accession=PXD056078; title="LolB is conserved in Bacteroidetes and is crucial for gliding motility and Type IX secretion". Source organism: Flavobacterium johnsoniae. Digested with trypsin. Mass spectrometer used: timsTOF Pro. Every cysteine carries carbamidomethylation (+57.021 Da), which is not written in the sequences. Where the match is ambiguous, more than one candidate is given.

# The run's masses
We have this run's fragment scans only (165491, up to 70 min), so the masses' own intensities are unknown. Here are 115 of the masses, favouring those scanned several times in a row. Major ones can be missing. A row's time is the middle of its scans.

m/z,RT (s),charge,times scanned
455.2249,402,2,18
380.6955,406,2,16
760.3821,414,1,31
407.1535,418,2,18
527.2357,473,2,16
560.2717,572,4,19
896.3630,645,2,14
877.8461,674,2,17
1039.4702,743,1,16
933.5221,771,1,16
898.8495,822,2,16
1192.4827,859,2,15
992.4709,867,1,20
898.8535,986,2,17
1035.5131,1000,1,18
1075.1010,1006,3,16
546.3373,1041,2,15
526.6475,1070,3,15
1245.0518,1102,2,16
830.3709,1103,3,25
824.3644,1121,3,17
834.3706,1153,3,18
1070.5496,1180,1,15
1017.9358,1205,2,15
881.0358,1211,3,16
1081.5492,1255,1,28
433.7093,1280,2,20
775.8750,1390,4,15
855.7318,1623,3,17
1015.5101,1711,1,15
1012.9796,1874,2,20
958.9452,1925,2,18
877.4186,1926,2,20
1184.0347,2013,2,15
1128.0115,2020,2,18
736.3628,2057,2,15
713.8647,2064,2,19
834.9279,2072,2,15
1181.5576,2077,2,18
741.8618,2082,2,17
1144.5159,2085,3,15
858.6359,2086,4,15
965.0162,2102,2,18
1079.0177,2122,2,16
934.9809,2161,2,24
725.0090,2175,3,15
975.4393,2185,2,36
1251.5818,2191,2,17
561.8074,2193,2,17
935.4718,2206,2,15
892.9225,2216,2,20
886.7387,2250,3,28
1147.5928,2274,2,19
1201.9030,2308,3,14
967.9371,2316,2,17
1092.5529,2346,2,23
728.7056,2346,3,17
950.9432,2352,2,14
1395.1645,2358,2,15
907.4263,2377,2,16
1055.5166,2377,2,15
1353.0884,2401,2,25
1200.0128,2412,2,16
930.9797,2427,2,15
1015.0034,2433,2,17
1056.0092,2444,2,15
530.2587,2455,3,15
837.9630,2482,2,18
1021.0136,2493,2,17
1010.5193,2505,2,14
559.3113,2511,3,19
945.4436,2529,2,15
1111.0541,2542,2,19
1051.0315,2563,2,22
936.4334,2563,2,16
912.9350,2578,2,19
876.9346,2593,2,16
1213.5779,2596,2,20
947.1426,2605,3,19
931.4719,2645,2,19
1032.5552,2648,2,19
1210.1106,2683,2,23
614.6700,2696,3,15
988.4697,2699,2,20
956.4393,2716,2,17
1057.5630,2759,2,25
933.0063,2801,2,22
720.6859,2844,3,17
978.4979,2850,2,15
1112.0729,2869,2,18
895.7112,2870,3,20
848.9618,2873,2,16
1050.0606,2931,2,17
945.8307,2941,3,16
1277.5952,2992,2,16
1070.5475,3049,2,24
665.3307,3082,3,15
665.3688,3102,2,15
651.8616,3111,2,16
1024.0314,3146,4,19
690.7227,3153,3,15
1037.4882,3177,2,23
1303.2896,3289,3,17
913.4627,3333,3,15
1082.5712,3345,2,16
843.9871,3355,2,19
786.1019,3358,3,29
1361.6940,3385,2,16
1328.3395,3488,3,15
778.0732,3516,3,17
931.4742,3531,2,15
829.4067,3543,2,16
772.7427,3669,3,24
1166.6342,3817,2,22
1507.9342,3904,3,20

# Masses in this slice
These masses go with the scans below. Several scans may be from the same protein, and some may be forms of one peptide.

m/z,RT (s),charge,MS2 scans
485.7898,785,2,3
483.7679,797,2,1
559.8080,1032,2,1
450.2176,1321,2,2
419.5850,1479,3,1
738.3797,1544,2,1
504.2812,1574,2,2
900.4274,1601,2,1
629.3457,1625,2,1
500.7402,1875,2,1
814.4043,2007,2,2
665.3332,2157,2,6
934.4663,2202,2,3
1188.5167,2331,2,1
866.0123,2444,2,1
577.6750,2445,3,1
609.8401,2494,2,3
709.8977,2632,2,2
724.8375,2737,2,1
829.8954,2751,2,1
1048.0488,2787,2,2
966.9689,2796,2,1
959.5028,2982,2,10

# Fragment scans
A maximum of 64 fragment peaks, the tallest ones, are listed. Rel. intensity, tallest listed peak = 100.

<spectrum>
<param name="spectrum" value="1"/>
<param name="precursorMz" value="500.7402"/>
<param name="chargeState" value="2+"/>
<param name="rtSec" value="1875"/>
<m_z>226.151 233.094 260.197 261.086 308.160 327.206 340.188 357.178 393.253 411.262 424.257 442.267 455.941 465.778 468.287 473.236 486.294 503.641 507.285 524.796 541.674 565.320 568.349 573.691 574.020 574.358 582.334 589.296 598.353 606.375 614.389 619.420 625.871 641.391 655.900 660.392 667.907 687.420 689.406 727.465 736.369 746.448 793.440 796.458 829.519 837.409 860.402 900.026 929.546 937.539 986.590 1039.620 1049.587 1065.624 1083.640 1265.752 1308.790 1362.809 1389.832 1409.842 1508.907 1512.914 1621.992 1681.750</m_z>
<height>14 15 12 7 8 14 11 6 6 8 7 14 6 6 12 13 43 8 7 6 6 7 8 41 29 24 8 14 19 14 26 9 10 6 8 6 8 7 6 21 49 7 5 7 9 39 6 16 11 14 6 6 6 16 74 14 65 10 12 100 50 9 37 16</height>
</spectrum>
Marked peaks:
y5	589.30
y6	736.37
y7	837.41
Interpretation: YTFDDLAR
Reliability: 70%
Another precursor seems to contribute: YNPLVTPKPGTTLKPELK, 4+, precursor 499.79. Ions: y2 260.20, y4 486.29, y5 614.39, y9 986.59, y10 1083.64, y12 1308.79, y13 1409.84, y14 1508.91, y15 1621.99

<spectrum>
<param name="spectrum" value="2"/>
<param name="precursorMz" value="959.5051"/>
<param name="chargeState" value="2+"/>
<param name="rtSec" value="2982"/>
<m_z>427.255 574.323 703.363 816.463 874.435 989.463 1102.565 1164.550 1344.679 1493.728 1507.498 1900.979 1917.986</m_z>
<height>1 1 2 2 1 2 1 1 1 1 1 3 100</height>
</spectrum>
Marked peaks:
y12	1102.57
b7	816.46
Interpretation: INQIFSIGGDQDLGGGKAK
Reliability: 60%

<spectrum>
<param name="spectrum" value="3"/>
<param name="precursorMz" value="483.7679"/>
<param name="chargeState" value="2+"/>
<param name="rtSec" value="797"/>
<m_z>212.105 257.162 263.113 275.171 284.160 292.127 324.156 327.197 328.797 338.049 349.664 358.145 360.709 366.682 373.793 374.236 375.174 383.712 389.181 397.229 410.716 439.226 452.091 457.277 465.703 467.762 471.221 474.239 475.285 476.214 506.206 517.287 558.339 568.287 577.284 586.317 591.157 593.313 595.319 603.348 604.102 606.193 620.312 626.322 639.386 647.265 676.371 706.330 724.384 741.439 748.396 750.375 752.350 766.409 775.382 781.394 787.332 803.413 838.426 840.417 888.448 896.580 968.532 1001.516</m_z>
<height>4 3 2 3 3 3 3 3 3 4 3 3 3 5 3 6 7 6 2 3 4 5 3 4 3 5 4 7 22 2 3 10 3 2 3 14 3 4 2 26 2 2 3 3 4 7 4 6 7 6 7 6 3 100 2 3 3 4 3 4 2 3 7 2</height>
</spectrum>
Marked peaks:
y2	275.17
y3	374.24
y4	475.29
y5	603.35
y6	766.41
y6^2	383.71
y2-18	257.16
y4-18	457.28
y5-17	586.32
y6-18	748.40
b4-18	474.24
int(YQ)	292.13
Interpretation: TVYQTVQK
Reliability: 99%

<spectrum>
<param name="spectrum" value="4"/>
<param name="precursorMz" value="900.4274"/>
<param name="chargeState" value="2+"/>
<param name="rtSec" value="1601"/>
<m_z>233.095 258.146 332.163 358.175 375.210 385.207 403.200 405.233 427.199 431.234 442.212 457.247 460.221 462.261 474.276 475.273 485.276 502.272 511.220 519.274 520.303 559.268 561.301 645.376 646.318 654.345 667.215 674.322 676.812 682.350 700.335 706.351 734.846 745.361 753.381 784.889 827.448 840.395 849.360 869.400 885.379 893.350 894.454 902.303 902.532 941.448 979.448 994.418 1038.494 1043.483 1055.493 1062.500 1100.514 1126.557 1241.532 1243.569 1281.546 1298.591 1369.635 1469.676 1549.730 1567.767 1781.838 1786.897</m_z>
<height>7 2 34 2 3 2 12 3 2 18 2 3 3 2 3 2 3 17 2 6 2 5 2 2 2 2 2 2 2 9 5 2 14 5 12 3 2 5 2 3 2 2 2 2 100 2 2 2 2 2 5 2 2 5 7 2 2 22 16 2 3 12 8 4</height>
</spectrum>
Marked peaks:
y4	462.26
y5	519.27
y6	682.35
y7	753.38
y8	840.40
y9	941.45
y10	1055.49
y11	1126.56
y13	1298.59
y14	1369.64
y15^2	734.85
y16	1567.77
b2	233.10
b3	332.16
b4	431.23
b5	502.27
b7	674.32
b8	745.36
y2-18	258.15
y10-17	1038.49
y13-17	1281.55
y14-17^2	676.81
y16-18	1549.73
b12-18	1100.51
a5	474.28
Interpretation: TMVVAGDANTSAYGSVEK
Reliability: 99%

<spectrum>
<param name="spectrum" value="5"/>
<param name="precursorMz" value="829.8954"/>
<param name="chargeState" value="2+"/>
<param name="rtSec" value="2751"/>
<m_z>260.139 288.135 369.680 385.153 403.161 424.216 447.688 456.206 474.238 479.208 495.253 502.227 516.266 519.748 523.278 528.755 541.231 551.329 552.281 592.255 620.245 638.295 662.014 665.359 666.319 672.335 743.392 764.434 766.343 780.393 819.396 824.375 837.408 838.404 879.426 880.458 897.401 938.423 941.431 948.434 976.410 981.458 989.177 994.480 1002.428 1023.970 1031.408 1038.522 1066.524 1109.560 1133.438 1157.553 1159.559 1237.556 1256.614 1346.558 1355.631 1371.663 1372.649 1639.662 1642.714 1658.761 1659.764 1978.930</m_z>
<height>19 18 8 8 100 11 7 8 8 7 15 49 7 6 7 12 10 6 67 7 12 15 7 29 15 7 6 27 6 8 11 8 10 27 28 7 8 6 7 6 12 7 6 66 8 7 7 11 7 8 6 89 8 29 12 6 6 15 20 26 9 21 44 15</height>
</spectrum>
Marked peaks:
y4	424.22
y5	495.25
y6	552.28
y7	665.36
y8	764.43
y10	994.48
y11	1157.55
y12	1256.61
y13	1371.66
b2	288.14
b3	403.16
b4	502.23
b3-18	385.15
b8-18	976.41
a2	260.14
a4	474.24
precursor	1658.76
Interpretation: TWDVYDDVIGAYGGK
Reliability: 99%

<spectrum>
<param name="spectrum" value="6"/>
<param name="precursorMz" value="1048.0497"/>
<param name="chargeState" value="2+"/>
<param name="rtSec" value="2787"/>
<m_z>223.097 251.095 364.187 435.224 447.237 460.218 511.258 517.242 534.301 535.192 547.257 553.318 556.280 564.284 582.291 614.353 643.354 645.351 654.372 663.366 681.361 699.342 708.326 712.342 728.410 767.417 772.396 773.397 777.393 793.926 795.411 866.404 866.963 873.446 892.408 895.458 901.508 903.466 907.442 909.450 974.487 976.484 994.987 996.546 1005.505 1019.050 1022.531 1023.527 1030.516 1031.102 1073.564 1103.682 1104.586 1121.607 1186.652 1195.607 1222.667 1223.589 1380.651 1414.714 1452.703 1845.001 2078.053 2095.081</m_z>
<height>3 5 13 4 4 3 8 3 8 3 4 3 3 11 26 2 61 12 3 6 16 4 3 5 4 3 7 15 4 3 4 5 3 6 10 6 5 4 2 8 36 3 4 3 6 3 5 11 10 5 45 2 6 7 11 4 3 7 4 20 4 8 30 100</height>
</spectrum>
Marked peaks:
y4	447.24
y6	643.35
y7	772.40
y8	873.45
y9	974.49
y10	1073.56
y11	1186.65
y13	1414.71
y17	1845.00
b3	364.19
b4	511.26
b5	582.29
b6	681.36
b7	795.41
b8	909.45
b9	1022.53
b10	1121.61
b11	1222.67
y13-17^2	699.34
b5-18	564.28
b7-18	777.39
b8-17	892.41
b9-17	1005.51
b10-17	1104.59
a7	767.42
precursor	2095.08
Interpretation: SYLFAVNNIVTTEPVSNAR
Reliability: 99%

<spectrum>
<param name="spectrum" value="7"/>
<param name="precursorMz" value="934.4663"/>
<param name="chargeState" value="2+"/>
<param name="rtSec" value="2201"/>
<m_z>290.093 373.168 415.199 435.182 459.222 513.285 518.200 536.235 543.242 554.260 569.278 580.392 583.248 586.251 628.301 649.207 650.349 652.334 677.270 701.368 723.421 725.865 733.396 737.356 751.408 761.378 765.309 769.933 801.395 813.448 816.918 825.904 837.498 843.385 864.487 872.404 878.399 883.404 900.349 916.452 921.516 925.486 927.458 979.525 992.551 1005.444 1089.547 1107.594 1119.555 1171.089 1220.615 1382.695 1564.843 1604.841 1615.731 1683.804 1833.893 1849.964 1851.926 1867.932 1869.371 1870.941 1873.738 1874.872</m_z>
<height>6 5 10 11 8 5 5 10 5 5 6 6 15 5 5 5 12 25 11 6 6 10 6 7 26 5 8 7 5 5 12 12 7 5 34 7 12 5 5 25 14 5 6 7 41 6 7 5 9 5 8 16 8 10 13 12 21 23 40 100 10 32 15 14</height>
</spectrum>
Marked peaks:
y5	650.35
y8	921.52
y10	1107.59
y13	1382.70
y16	1683.80
b8	761.38
b9-18	872.40
precursor-18^2	925.49
Interpretation: IATEATSSEGIASFQLDK
Reliability: 90%

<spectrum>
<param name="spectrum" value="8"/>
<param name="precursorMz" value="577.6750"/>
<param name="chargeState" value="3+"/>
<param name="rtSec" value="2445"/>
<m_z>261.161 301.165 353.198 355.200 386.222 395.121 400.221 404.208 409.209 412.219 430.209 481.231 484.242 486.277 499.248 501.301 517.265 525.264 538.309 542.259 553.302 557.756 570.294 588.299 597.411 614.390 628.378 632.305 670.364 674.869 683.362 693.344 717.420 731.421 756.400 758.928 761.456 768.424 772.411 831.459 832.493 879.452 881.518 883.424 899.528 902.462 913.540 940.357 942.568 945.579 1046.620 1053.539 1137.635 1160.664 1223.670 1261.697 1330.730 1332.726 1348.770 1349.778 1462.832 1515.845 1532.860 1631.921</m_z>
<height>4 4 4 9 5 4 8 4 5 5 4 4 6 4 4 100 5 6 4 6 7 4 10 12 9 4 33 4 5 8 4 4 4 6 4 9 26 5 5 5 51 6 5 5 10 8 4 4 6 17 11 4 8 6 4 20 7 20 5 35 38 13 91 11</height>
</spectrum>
Marked peaks:
y4	501.30
y5	614.39
y6	761.46
y7	832.49
y8	945.58
y9	1046.62
y10	1160.66
y11	1261.70
y12	1348.77
y12^2	674.87
y13^2	731.42
y14	1532.86
y15	1631.92
b9	899.53
y12-18	1330.73
y14-17	1515.85
b8-18	768.42
b9-18	881.52
int(FI)	261.16
int(PEK)	355.20
int(NTIA)	400.22
Interpretation: VVALSTNTIAFIPEKK
Reliability: 50%
Other contenders: VVALSTNTLAFIPEKK - 50%
Leucine and isoleucine cannot be told apart here.

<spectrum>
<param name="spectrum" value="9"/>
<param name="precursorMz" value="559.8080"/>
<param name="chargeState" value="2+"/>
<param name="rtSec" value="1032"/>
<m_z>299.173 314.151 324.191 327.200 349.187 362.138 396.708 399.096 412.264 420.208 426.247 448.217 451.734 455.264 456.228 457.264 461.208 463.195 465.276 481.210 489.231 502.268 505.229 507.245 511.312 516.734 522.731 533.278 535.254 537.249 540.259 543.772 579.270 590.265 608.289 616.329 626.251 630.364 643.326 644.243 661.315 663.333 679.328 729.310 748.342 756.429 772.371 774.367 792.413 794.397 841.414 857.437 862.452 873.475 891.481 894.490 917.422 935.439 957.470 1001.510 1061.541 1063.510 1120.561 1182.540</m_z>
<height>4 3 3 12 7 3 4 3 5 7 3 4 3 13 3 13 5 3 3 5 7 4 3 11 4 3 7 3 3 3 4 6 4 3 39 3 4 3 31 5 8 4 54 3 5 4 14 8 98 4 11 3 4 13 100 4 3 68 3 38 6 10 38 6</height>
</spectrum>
Marked peaks:
y4	420.21
y5	507.25
y6	608.29
y7	679.33
y8	792.41
y8^2	396.71
y9	891.48
b3	327.20
b8	756.43
y5-18	489.23
y7-18	661.32
y9-18	873.48
Interpretation: VQVIATSGSEK
Reliability: 99%

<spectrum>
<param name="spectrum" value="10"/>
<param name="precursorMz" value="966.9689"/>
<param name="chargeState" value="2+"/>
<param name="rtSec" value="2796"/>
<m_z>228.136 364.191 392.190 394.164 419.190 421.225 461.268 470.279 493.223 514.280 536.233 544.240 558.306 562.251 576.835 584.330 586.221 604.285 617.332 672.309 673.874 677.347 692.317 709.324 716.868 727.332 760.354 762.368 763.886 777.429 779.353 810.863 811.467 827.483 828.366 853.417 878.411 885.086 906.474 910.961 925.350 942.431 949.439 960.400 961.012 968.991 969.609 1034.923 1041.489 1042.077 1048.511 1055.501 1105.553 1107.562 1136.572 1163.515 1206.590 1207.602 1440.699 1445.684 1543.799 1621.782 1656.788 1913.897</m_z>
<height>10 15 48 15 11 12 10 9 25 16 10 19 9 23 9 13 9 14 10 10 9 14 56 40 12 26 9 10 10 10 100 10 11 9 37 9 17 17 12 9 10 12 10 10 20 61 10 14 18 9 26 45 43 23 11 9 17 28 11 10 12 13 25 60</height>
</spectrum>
Marked peaks:
y6	692.32
y7	779.35
y8	878.41
y10	1048.51
y11	1105.55
y12	1206.59
y13^2	677.35
y14	1440.70
b4	493.22
b6	727.33
b7	828.37
b9	942.43
b10	1055.50
y15-18^2	762.37
b5-18	562.25
b6-18	709.32
b11-18	1136.57
a3	364.19
Interpretation: DYITSFTGGIVSSDSDIR
Reliability: 99%

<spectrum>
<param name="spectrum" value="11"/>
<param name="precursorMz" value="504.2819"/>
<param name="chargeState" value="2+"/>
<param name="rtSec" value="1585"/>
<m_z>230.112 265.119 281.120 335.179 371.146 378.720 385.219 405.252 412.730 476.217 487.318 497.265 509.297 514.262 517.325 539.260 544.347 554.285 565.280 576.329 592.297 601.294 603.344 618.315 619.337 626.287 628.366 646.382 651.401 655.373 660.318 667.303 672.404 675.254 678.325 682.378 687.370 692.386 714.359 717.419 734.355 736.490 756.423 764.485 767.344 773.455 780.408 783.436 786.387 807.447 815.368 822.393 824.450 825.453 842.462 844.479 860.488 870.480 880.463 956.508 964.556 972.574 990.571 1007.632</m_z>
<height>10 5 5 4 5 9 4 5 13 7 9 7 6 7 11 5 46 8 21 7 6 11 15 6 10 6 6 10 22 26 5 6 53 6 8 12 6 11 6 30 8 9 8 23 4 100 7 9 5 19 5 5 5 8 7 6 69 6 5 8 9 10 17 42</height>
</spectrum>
Marked peaks:
y4	487.32
y5	544.35
y6	672.40
y7	773.46
y8	860.49
y6-17	655.37
y7-17	756.42
y7-17^2	378.72
Interpretation: FSTQGNLLK
Reliability: 99%

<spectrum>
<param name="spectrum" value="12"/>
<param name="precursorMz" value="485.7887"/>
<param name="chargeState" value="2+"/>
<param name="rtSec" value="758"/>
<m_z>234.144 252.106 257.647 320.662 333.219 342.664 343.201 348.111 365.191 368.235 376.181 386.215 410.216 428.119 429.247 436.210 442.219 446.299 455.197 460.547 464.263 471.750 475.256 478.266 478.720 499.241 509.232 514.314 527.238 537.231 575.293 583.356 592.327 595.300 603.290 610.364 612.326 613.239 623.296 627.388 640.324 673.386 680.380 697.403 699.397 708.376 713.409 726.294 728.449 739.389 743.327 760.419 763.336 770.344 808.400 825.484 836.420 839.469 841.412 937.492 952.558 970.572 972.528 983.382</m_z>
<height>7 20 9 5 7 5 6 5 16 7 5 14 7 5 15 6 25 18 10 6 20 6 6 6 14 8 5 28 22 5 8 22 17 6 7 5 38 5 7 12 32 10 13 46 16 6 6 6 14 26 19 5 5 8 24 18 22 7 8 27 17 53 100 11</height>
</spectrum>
Marked peaks:
y3	386.22
y4	514.31
y5	627.39
y6	728.45
y7^2	429.25
y5-17	610.36
y7-18	839.47
precursor	970.57
Interpretation: IETIKPNR
Reliability: 90%
Another precursor seems to contribute: FQNHIVSK, 2+, precursor 486.77. Ions: y2 234.14, y4 446.30, b4 527.24, y5 583.36, b5 640.32, y6 697.40, b6 739.39

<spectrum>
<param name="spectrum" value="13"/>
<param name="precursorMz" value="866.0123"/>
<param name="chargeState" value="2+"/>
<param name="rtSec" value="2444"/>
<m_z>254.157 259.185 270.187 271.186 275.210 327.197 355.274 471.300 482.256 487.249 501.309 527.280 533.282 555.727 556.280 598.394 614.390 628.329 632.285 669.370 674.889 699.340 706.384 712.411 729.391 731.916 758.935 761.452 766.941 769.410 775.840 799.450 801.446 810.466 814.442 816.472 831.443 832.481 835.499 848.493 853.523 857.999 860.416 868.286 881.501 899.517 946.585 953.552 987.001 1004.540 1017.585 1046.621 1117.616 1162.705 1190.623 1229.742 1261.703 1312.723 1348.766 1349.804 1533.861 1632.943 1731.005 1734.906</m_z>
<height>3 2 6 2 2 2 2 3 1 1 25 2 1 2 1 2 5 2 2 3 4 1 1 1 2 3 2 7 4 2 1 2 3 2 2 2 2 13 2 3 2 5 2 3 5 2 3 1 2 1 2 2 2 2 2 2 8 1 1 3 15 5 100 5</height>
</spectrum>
Marked peaks:
y2	275.21
y4	501.31
y5	614.39
y6	761.45
y7	832.48
y9	1046.62
y11	1261.70
y12	1348.77
y12^2	674.89
y14^2	766.94
y15^2	816.47
b9	899.52
b11	1117.62
b8-17	769.41
b9-18	881.50
precursor	1731.01
Interpretation: VVALSTNTIAFIPEKK
Reliability: 50%
Other contenders: VVALSTNTLAFIPEKK - 50%
Leucine and isoleucine cannot be told apart here.

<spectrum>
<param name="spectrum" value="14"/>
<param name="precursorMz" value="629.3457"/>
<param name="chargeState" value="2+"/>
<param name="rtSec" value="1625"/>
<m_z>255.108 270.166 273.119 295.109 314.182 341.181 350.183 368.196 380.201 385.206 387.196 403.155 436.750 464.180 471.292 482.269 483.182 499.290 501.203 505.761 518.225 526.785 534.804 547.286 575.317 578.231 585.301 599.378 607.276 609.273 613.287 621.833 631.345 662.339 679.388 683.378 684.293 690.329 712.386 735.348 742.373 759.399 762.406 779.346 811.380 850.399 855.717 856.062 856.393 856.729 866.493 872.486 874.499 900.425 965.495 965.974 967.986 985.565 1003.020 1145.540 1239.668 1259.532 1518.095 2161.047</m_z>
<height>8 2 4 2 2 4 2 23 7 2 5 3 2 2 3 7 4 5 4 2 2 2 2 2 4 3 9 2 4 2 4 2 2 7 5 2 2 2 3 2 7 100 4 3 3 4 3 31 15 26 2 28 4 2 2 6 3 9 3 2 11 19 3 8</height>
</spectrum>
Marked peaks:
y5	575.32
y6	662.34
y7	759.40
y7^2	380.20
y8	872.49
y8^2	436.75
y9	985.57
b3	273.12
b5	499.29
b7	683.38
y7-17	742.37
y10-18^2	534.80
b3-18	255.11
b4-18	368.20
b5-17	482.27
a5	471.29
int(LPSS)	385.21
int(SSNN)	403.16
Interpretation: NGTILPSSNNLK
Reliability: 90%

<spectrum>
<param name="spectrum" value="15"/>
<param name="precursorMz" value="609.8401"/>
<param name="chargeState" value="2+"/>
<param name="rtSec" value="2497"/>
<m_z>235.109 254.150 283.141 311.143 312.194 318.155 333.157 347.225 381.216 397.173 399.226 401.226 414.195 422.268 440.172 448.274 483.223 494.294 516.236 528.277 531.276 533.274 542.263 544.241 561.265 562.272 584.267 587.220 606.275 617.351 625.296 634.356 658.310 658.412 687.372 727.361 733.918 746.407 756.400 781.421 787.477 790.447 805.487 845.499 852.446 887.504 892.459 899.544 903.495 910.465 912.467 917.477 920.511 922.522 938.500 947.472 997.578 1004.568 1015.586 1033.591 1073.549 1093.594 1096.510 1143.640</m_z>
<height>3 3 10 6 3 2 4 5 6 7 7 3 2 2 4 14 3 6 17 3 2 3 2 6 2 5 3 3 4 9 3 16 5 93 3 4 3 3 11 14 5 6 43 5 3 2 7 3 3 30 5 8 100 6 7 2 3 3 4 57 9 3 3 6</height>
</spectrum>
Marked peaks:
y3	347.23
y4	448.27
y6	658.41
y7	805.49
y8	920.51
y9	1033.59
b4	414.20
b5	561.27
b6	658.31
y7-18	787.48
y8-17	903.50
y9-18	1015.59
y10-18	1143.64
b4-17	397.17
b5-17	544.24
a5	533.27
Interpretation: GQIDFPITSIK
Reliability: 99%

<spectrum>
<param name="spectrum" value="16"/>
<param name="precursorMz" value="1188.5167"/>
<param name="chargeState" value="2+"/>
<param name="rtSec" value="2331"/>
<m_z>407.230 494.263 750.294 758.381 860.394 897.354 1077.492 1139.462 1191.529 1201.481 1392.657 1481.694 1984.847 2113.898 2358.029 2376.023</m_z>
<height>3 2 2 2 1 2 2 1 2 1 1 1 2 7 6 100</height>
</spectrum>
Marked peaks:
y3	407.23
y4	494.26
y6	758.38
y9	1077.49
y12	1392.66
y18	1984.85
y19	2113.90
b7	750.29
b8	897.35
precursor	2376.02
Interpretation: VYEEGGDFSTDVMSTTYSPYK
Reliability: 90%

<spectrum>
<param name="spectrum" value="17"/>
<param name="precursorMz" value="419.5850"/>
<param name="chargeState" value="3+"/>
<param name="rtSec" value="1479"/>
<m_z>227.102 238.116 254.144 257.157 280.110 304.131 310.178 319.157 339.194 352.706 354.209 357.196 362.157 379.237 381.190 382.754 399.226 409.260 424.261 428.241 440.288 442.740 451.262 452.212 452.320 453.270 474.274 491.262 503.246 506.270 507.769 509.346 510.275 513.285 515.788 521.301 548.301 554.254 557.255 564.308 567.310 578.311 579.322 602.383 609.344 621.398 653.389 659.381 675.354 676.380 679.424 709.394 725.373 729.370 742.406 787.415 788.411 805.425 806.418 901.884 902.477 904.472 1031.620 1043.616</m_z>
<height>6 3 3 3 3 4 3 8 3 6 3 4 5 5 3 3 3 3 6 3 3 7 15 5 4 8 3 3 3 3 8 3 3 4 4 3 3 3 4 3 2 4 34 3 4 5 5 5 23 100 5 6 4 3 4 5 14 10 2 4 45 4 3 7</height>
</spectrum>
Marked peaks:
y3	451.26
y5	579.32
y6	676.38
y7	805.43
y8	902.48
y9^2	515.79
b4	452.32
y7-18	787.42
y8-18^2	442.74
int(PE)	227.10
int(PEPGA)	452.21
Interpretation: IIKPEPGAIYR
Reliability: 99%

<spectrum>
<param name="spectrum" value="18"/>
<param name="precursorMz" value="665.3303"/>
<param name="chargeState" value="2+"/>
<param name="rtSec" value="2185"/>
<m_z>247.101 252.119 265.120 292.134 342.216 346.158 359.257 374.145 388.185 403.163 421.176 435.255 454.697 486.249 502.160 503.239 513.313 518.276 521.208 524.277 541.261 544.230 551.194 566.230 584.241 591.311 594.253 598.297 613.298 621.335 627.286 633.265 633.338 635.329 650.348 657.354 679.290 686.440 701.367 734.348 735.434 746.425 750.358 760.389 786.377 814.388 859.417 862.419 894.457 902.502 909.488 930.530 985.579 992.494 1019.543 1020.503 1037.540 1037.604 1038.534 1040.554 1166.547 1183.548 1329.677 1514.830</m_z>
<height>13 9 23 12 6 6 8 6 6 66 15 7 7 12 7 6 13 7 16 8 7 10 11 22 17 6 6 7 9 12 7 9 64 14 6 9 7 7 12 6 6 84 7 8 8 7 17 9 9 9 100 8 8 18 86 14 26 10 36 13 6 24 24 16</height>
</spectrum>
Marked peaks:
y5	633.34
y6	746.43
y7	909.49
y8	1037.54
b3	421.18
b4	584.24
b9	1183.55
y8-17	1020.50
b3-18	403.16
b4-18	566.23
a2	265.12
Interpretation: EYQYLNCVLK
Reliability: 99%

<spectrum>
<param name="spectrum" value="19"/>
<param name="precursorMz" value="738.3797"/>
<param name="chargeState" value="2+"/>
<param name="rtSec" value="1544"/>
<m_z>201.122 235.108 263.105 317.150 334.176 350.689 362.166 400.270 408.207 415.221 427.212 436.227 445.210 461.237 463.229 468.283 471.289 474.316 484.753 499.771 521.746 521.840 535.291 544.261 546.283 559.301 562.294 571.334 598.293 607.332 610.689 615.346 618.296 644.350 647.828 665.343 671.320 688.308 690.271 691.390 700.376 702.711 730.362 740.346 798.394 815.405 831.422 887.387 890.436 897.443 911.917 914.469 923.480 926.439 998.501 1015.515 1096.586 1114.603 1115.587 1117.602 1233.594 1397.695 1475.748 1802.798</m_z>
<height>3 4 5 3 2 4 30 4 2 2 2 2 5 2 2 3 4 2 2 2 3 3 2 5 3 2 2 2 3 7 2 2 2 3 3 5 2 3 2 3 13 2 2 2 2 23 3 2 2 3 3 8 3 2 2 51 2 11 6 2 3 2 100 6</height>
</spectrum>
Marked peaks:
y3	400.27
y5	571.33
y6	700.38
y6^2	350.69
y7	815.41
y7^2	408.21
y8	914.47
y9	1015.52
y10	1114.60
y11^2	607.33
b2	263.11
b3	362.17
b4	461.24
b5	562.29
y8-17	897.44
y9-17	998.50
y10-18	1096.59
a2	235.11
a3	334.18
precursor	1475.75
int(DVVT)	415.22
Interpretation: FDVVTVDENGRPK
Reliability: 99%

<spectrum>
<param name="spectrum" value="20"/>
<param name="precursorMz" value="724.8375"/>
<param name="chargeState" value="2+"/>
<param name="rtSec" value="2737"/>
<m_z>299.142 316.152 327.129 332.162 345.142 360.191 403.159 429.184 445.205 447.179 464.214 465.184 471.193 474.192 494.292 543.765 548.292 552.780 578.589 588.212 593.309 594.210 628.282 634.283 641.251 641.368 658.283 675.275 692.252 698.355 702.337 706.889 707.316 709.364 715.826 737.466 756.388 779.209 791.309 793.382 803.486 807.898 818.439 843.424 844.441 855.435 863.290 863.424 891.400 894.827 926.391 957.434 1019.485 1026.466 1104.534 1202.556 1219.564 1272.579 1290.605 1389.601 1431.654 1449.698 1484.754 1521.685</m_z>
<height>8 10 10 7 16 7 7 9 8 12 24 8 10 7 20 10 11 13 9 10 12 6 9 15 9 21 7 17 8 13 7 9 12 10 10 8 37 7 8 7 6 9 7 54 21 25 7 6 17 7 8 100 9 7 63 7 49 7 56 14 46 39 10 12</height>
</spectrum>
Marked peaks:
y4	494.29
y5	641.37
y6	756.39
y7	843.42
y9	1104.53
y9^2	552.78
y10	1219.56
y11	1290.61
b4	345.14
y9-18^2	543.77
y10-17	1202.56
y11-18	1272.58
b4-18	327.13
b5-18	474.19
b7-18	675.28
precursor-18^2	715.83
Interpretation: SAADFNSDFSLFK
Reliability: 99%

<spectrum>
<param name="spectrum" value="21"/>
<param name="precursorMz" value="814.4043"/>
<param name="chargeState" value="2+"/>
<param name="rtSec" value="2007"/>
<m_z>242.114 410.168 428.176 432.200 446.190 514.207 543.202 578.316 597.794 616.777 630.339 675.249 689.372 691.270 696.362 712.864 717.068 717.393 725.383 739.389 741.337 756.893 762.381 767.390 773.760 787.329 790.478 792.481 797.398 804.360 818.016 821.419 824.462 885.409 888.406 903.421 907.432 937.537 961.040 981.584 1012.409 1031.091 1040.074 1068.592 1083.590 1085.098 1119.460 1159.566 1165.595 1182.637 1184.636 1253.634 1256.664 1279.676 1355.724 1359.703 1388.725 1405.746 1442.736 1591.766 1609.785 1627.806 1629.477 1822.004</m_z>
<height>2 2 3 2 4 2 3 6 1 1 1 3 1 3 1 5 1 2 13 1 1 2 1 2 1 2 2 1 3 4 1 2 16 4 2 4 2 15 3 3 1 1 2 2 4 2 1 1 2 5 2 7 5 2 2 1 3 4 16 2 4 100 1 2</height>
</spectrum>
Marked peaks:
y5	578.32
y6	725.38
y7	824.46
y8	937.54
y9	1068.59
y10	1182.64
y11	1253.63
y14^2	756.89
b5	446.19
b7	691.27
b8	804.36
b9	903.42
b14^2	741.34
y10-17	1165.60
y13-17^2	712.86
b5-18	428.18
b6-17	543.20
b8-17	787.33
b9-18	885.41
precursor	1627.81
Interpretation: DASTANMLVFSTDKK
Reliability: 99%

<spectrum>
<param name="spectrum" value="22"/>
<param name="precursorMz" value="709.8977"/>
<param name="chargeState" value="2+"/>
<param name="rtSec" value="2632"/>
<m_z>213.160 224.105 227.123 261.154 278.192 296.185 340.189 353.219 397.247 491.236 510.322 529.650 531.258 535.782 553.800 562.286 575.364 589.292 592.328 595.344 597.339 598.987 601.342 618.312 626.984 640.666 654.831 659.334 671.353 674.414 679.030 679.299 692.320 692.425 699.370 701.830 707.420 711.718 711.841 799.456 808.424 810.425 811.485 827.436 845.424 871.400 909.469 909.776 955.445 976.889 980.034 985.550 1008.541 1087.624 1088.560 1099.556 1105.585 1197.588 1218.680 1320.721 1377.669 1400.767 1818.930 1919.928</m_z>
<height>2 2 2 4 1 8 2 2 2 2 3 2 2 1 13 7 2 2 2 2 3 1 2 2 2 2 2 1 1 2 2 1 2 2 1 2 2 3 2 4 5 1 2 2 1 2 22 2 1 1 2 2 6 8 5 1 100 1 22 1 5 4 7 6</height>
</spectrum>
Marked peaks:
y2	261.15
y5	562.29
y7	808.42
y8	909.47
y9	1008.54
y10	1105.59
y11	1218.68
b5	510.32
y6-17	692.32
y10-17	1088.56
int(PVTV)	397.25
Interpretation: VTLPVTVFATENK
Reliability: 99%

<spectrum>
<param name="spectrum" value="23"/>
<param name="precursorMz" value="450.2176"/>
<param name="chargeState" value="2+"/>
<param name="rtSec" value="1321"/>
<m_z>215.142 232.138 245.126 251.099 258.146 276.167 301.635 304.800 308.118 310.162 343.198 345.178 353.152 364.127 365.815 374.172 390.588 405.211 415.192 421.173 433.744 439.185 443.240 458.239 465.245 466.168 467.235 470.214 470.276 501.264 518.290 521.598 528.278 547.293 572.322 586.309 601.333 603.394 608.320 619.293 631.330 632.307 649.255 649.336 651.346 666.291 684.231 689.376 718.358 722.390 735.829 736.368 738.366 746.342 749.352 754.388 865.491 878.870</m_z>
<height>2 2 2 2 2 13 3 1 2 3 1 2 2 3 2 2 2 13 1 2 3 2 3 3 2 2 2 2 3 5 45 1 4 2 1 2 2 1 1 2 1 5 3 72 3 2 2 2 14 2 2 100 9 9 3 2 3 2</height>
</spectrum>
Marked peaks:
y2	276.17
y3	405.21
y4	518.29
y5	649.34
y6	736.37
y4-17	501.26
y5-18	631.33
y5-17	632.31
y6-18	718.36
int(MLE)	374.17
Interpretation: YSMLETR
Reliability: 99%

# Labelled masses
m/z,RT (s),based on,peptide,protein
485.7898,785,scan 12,IETIKPNR,Alpha-2-macroglobulin domain protein (A5FJR3)
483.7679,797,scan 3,TVYQTVQK,Alpha-2-macroglobulin domain protein (A5FJR3)
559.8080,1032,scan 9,VQVIATSGSEK,Alpha-2-macroglobulin domain protein (A5FJR3)
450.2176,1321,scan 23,YSMLETR,Alpha-2-macroglobulin domain protein (A5FJR3)
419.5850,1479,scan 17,IIKPEPGAIYR,Alpha-2-macroglobulin domain protein (A5FJR3)
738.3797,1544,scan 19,FDVVTVDENGRPK,Alpha-2-macroglobulin domain protein (A5FJR3)
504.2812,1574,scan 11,FSTQGNLLK,Alpha-2-macroglobulin domain protein (A5FJR3)
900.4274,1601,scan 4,TMVVAGDANTSAYGSVEK,Alpha-2-macroglobulin domain protein (A5FJR3)
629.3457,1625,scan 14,NGTILPSSNNLK,Alpha-2-macroglobulin domain protein (A5FJR3)
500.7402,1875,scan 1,YTFDDLAR (uncertain),"Alpha-2-macroglobulin domain protein (A5FJR3), if the peptide is right"
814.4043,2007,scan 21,DASTANMLVFSTDKK,Alpha-2-macroglobulin domain protein (A5FJR3)
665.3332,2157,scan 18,EYQYLNCVLK,Alpha-2-macroglobulin domain protein (A5FJR3)
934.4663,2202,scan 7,IATEATSSEGIASFQLDK,Alpha-2-macroglobulin domain protein (A5FJR3)
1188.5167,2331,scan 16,VYEEGGDFSTDVMSTTYSPYK,Alpha-2-macroglobulin domain protein (A5FJR3)
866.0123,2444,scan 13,VVALSTNTIAFIPEKK (I or L uncertain),Alpha-2-macroglobulin domain protein (A5FJR3)
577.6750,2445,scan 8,VVALSTNTIAFIPEKK (I or L uncertain),Alpha-2-macroglobulin domain protein (A5FJR3)
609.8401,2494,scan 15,GQIDFPITSIK,Alpha-2-macroglobulin domain protein (A5FJR3)
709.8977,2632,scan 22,VTLPVTVFATENK,Alpha-2-macroglobulin domain protein (A5FJR3)
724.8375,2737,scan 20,SAADFNSDFSLFK,Alpha-2-macroglobulin domain protein (A5FJR3)
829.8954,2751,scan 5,TWDVYDDVIGAYGGK,Alpha-2-macroglobulin domain protein (A5FJR3)
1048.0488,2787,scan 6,SYLFAVNNIVTTEPVSNAR,Alpha-2-macroglobulin domain protein (A5FJR3)
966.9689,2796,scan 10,DYITSFTGGIVSSDSDIR,Alpha-2-macroglobulin domain protein (A5FJR3)
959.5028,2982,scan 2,INQIFSIGGDQDLGGGKAK (uncertain),"Alpha-2-macroglobulin domain protein (A5FJR3), if the peptide is right"

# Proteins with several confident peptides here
- Scans 3, 4, 5, 6, 7, 8, 9, 10, 11, 12, 13, 14, 15, 16, 17, 18, 19, 20, 21, 22 and 23: 20 peptides of Alpha-2-macroglobulin domain protein (Fjoh_1529, A5FJR3). These scans cover residues 23-53, 84-99, 153-162, 230-240, 285-293, 399-410, 483-493, 582-600, 611-628, 715-722, 761-768, 875-895, 908-914, 919-931, 1027-1041, 1198-1212, 1269-1286, 1310-1322 and 1371-1381 of its 1895 residues. Scans 1 and 2 may belong here too.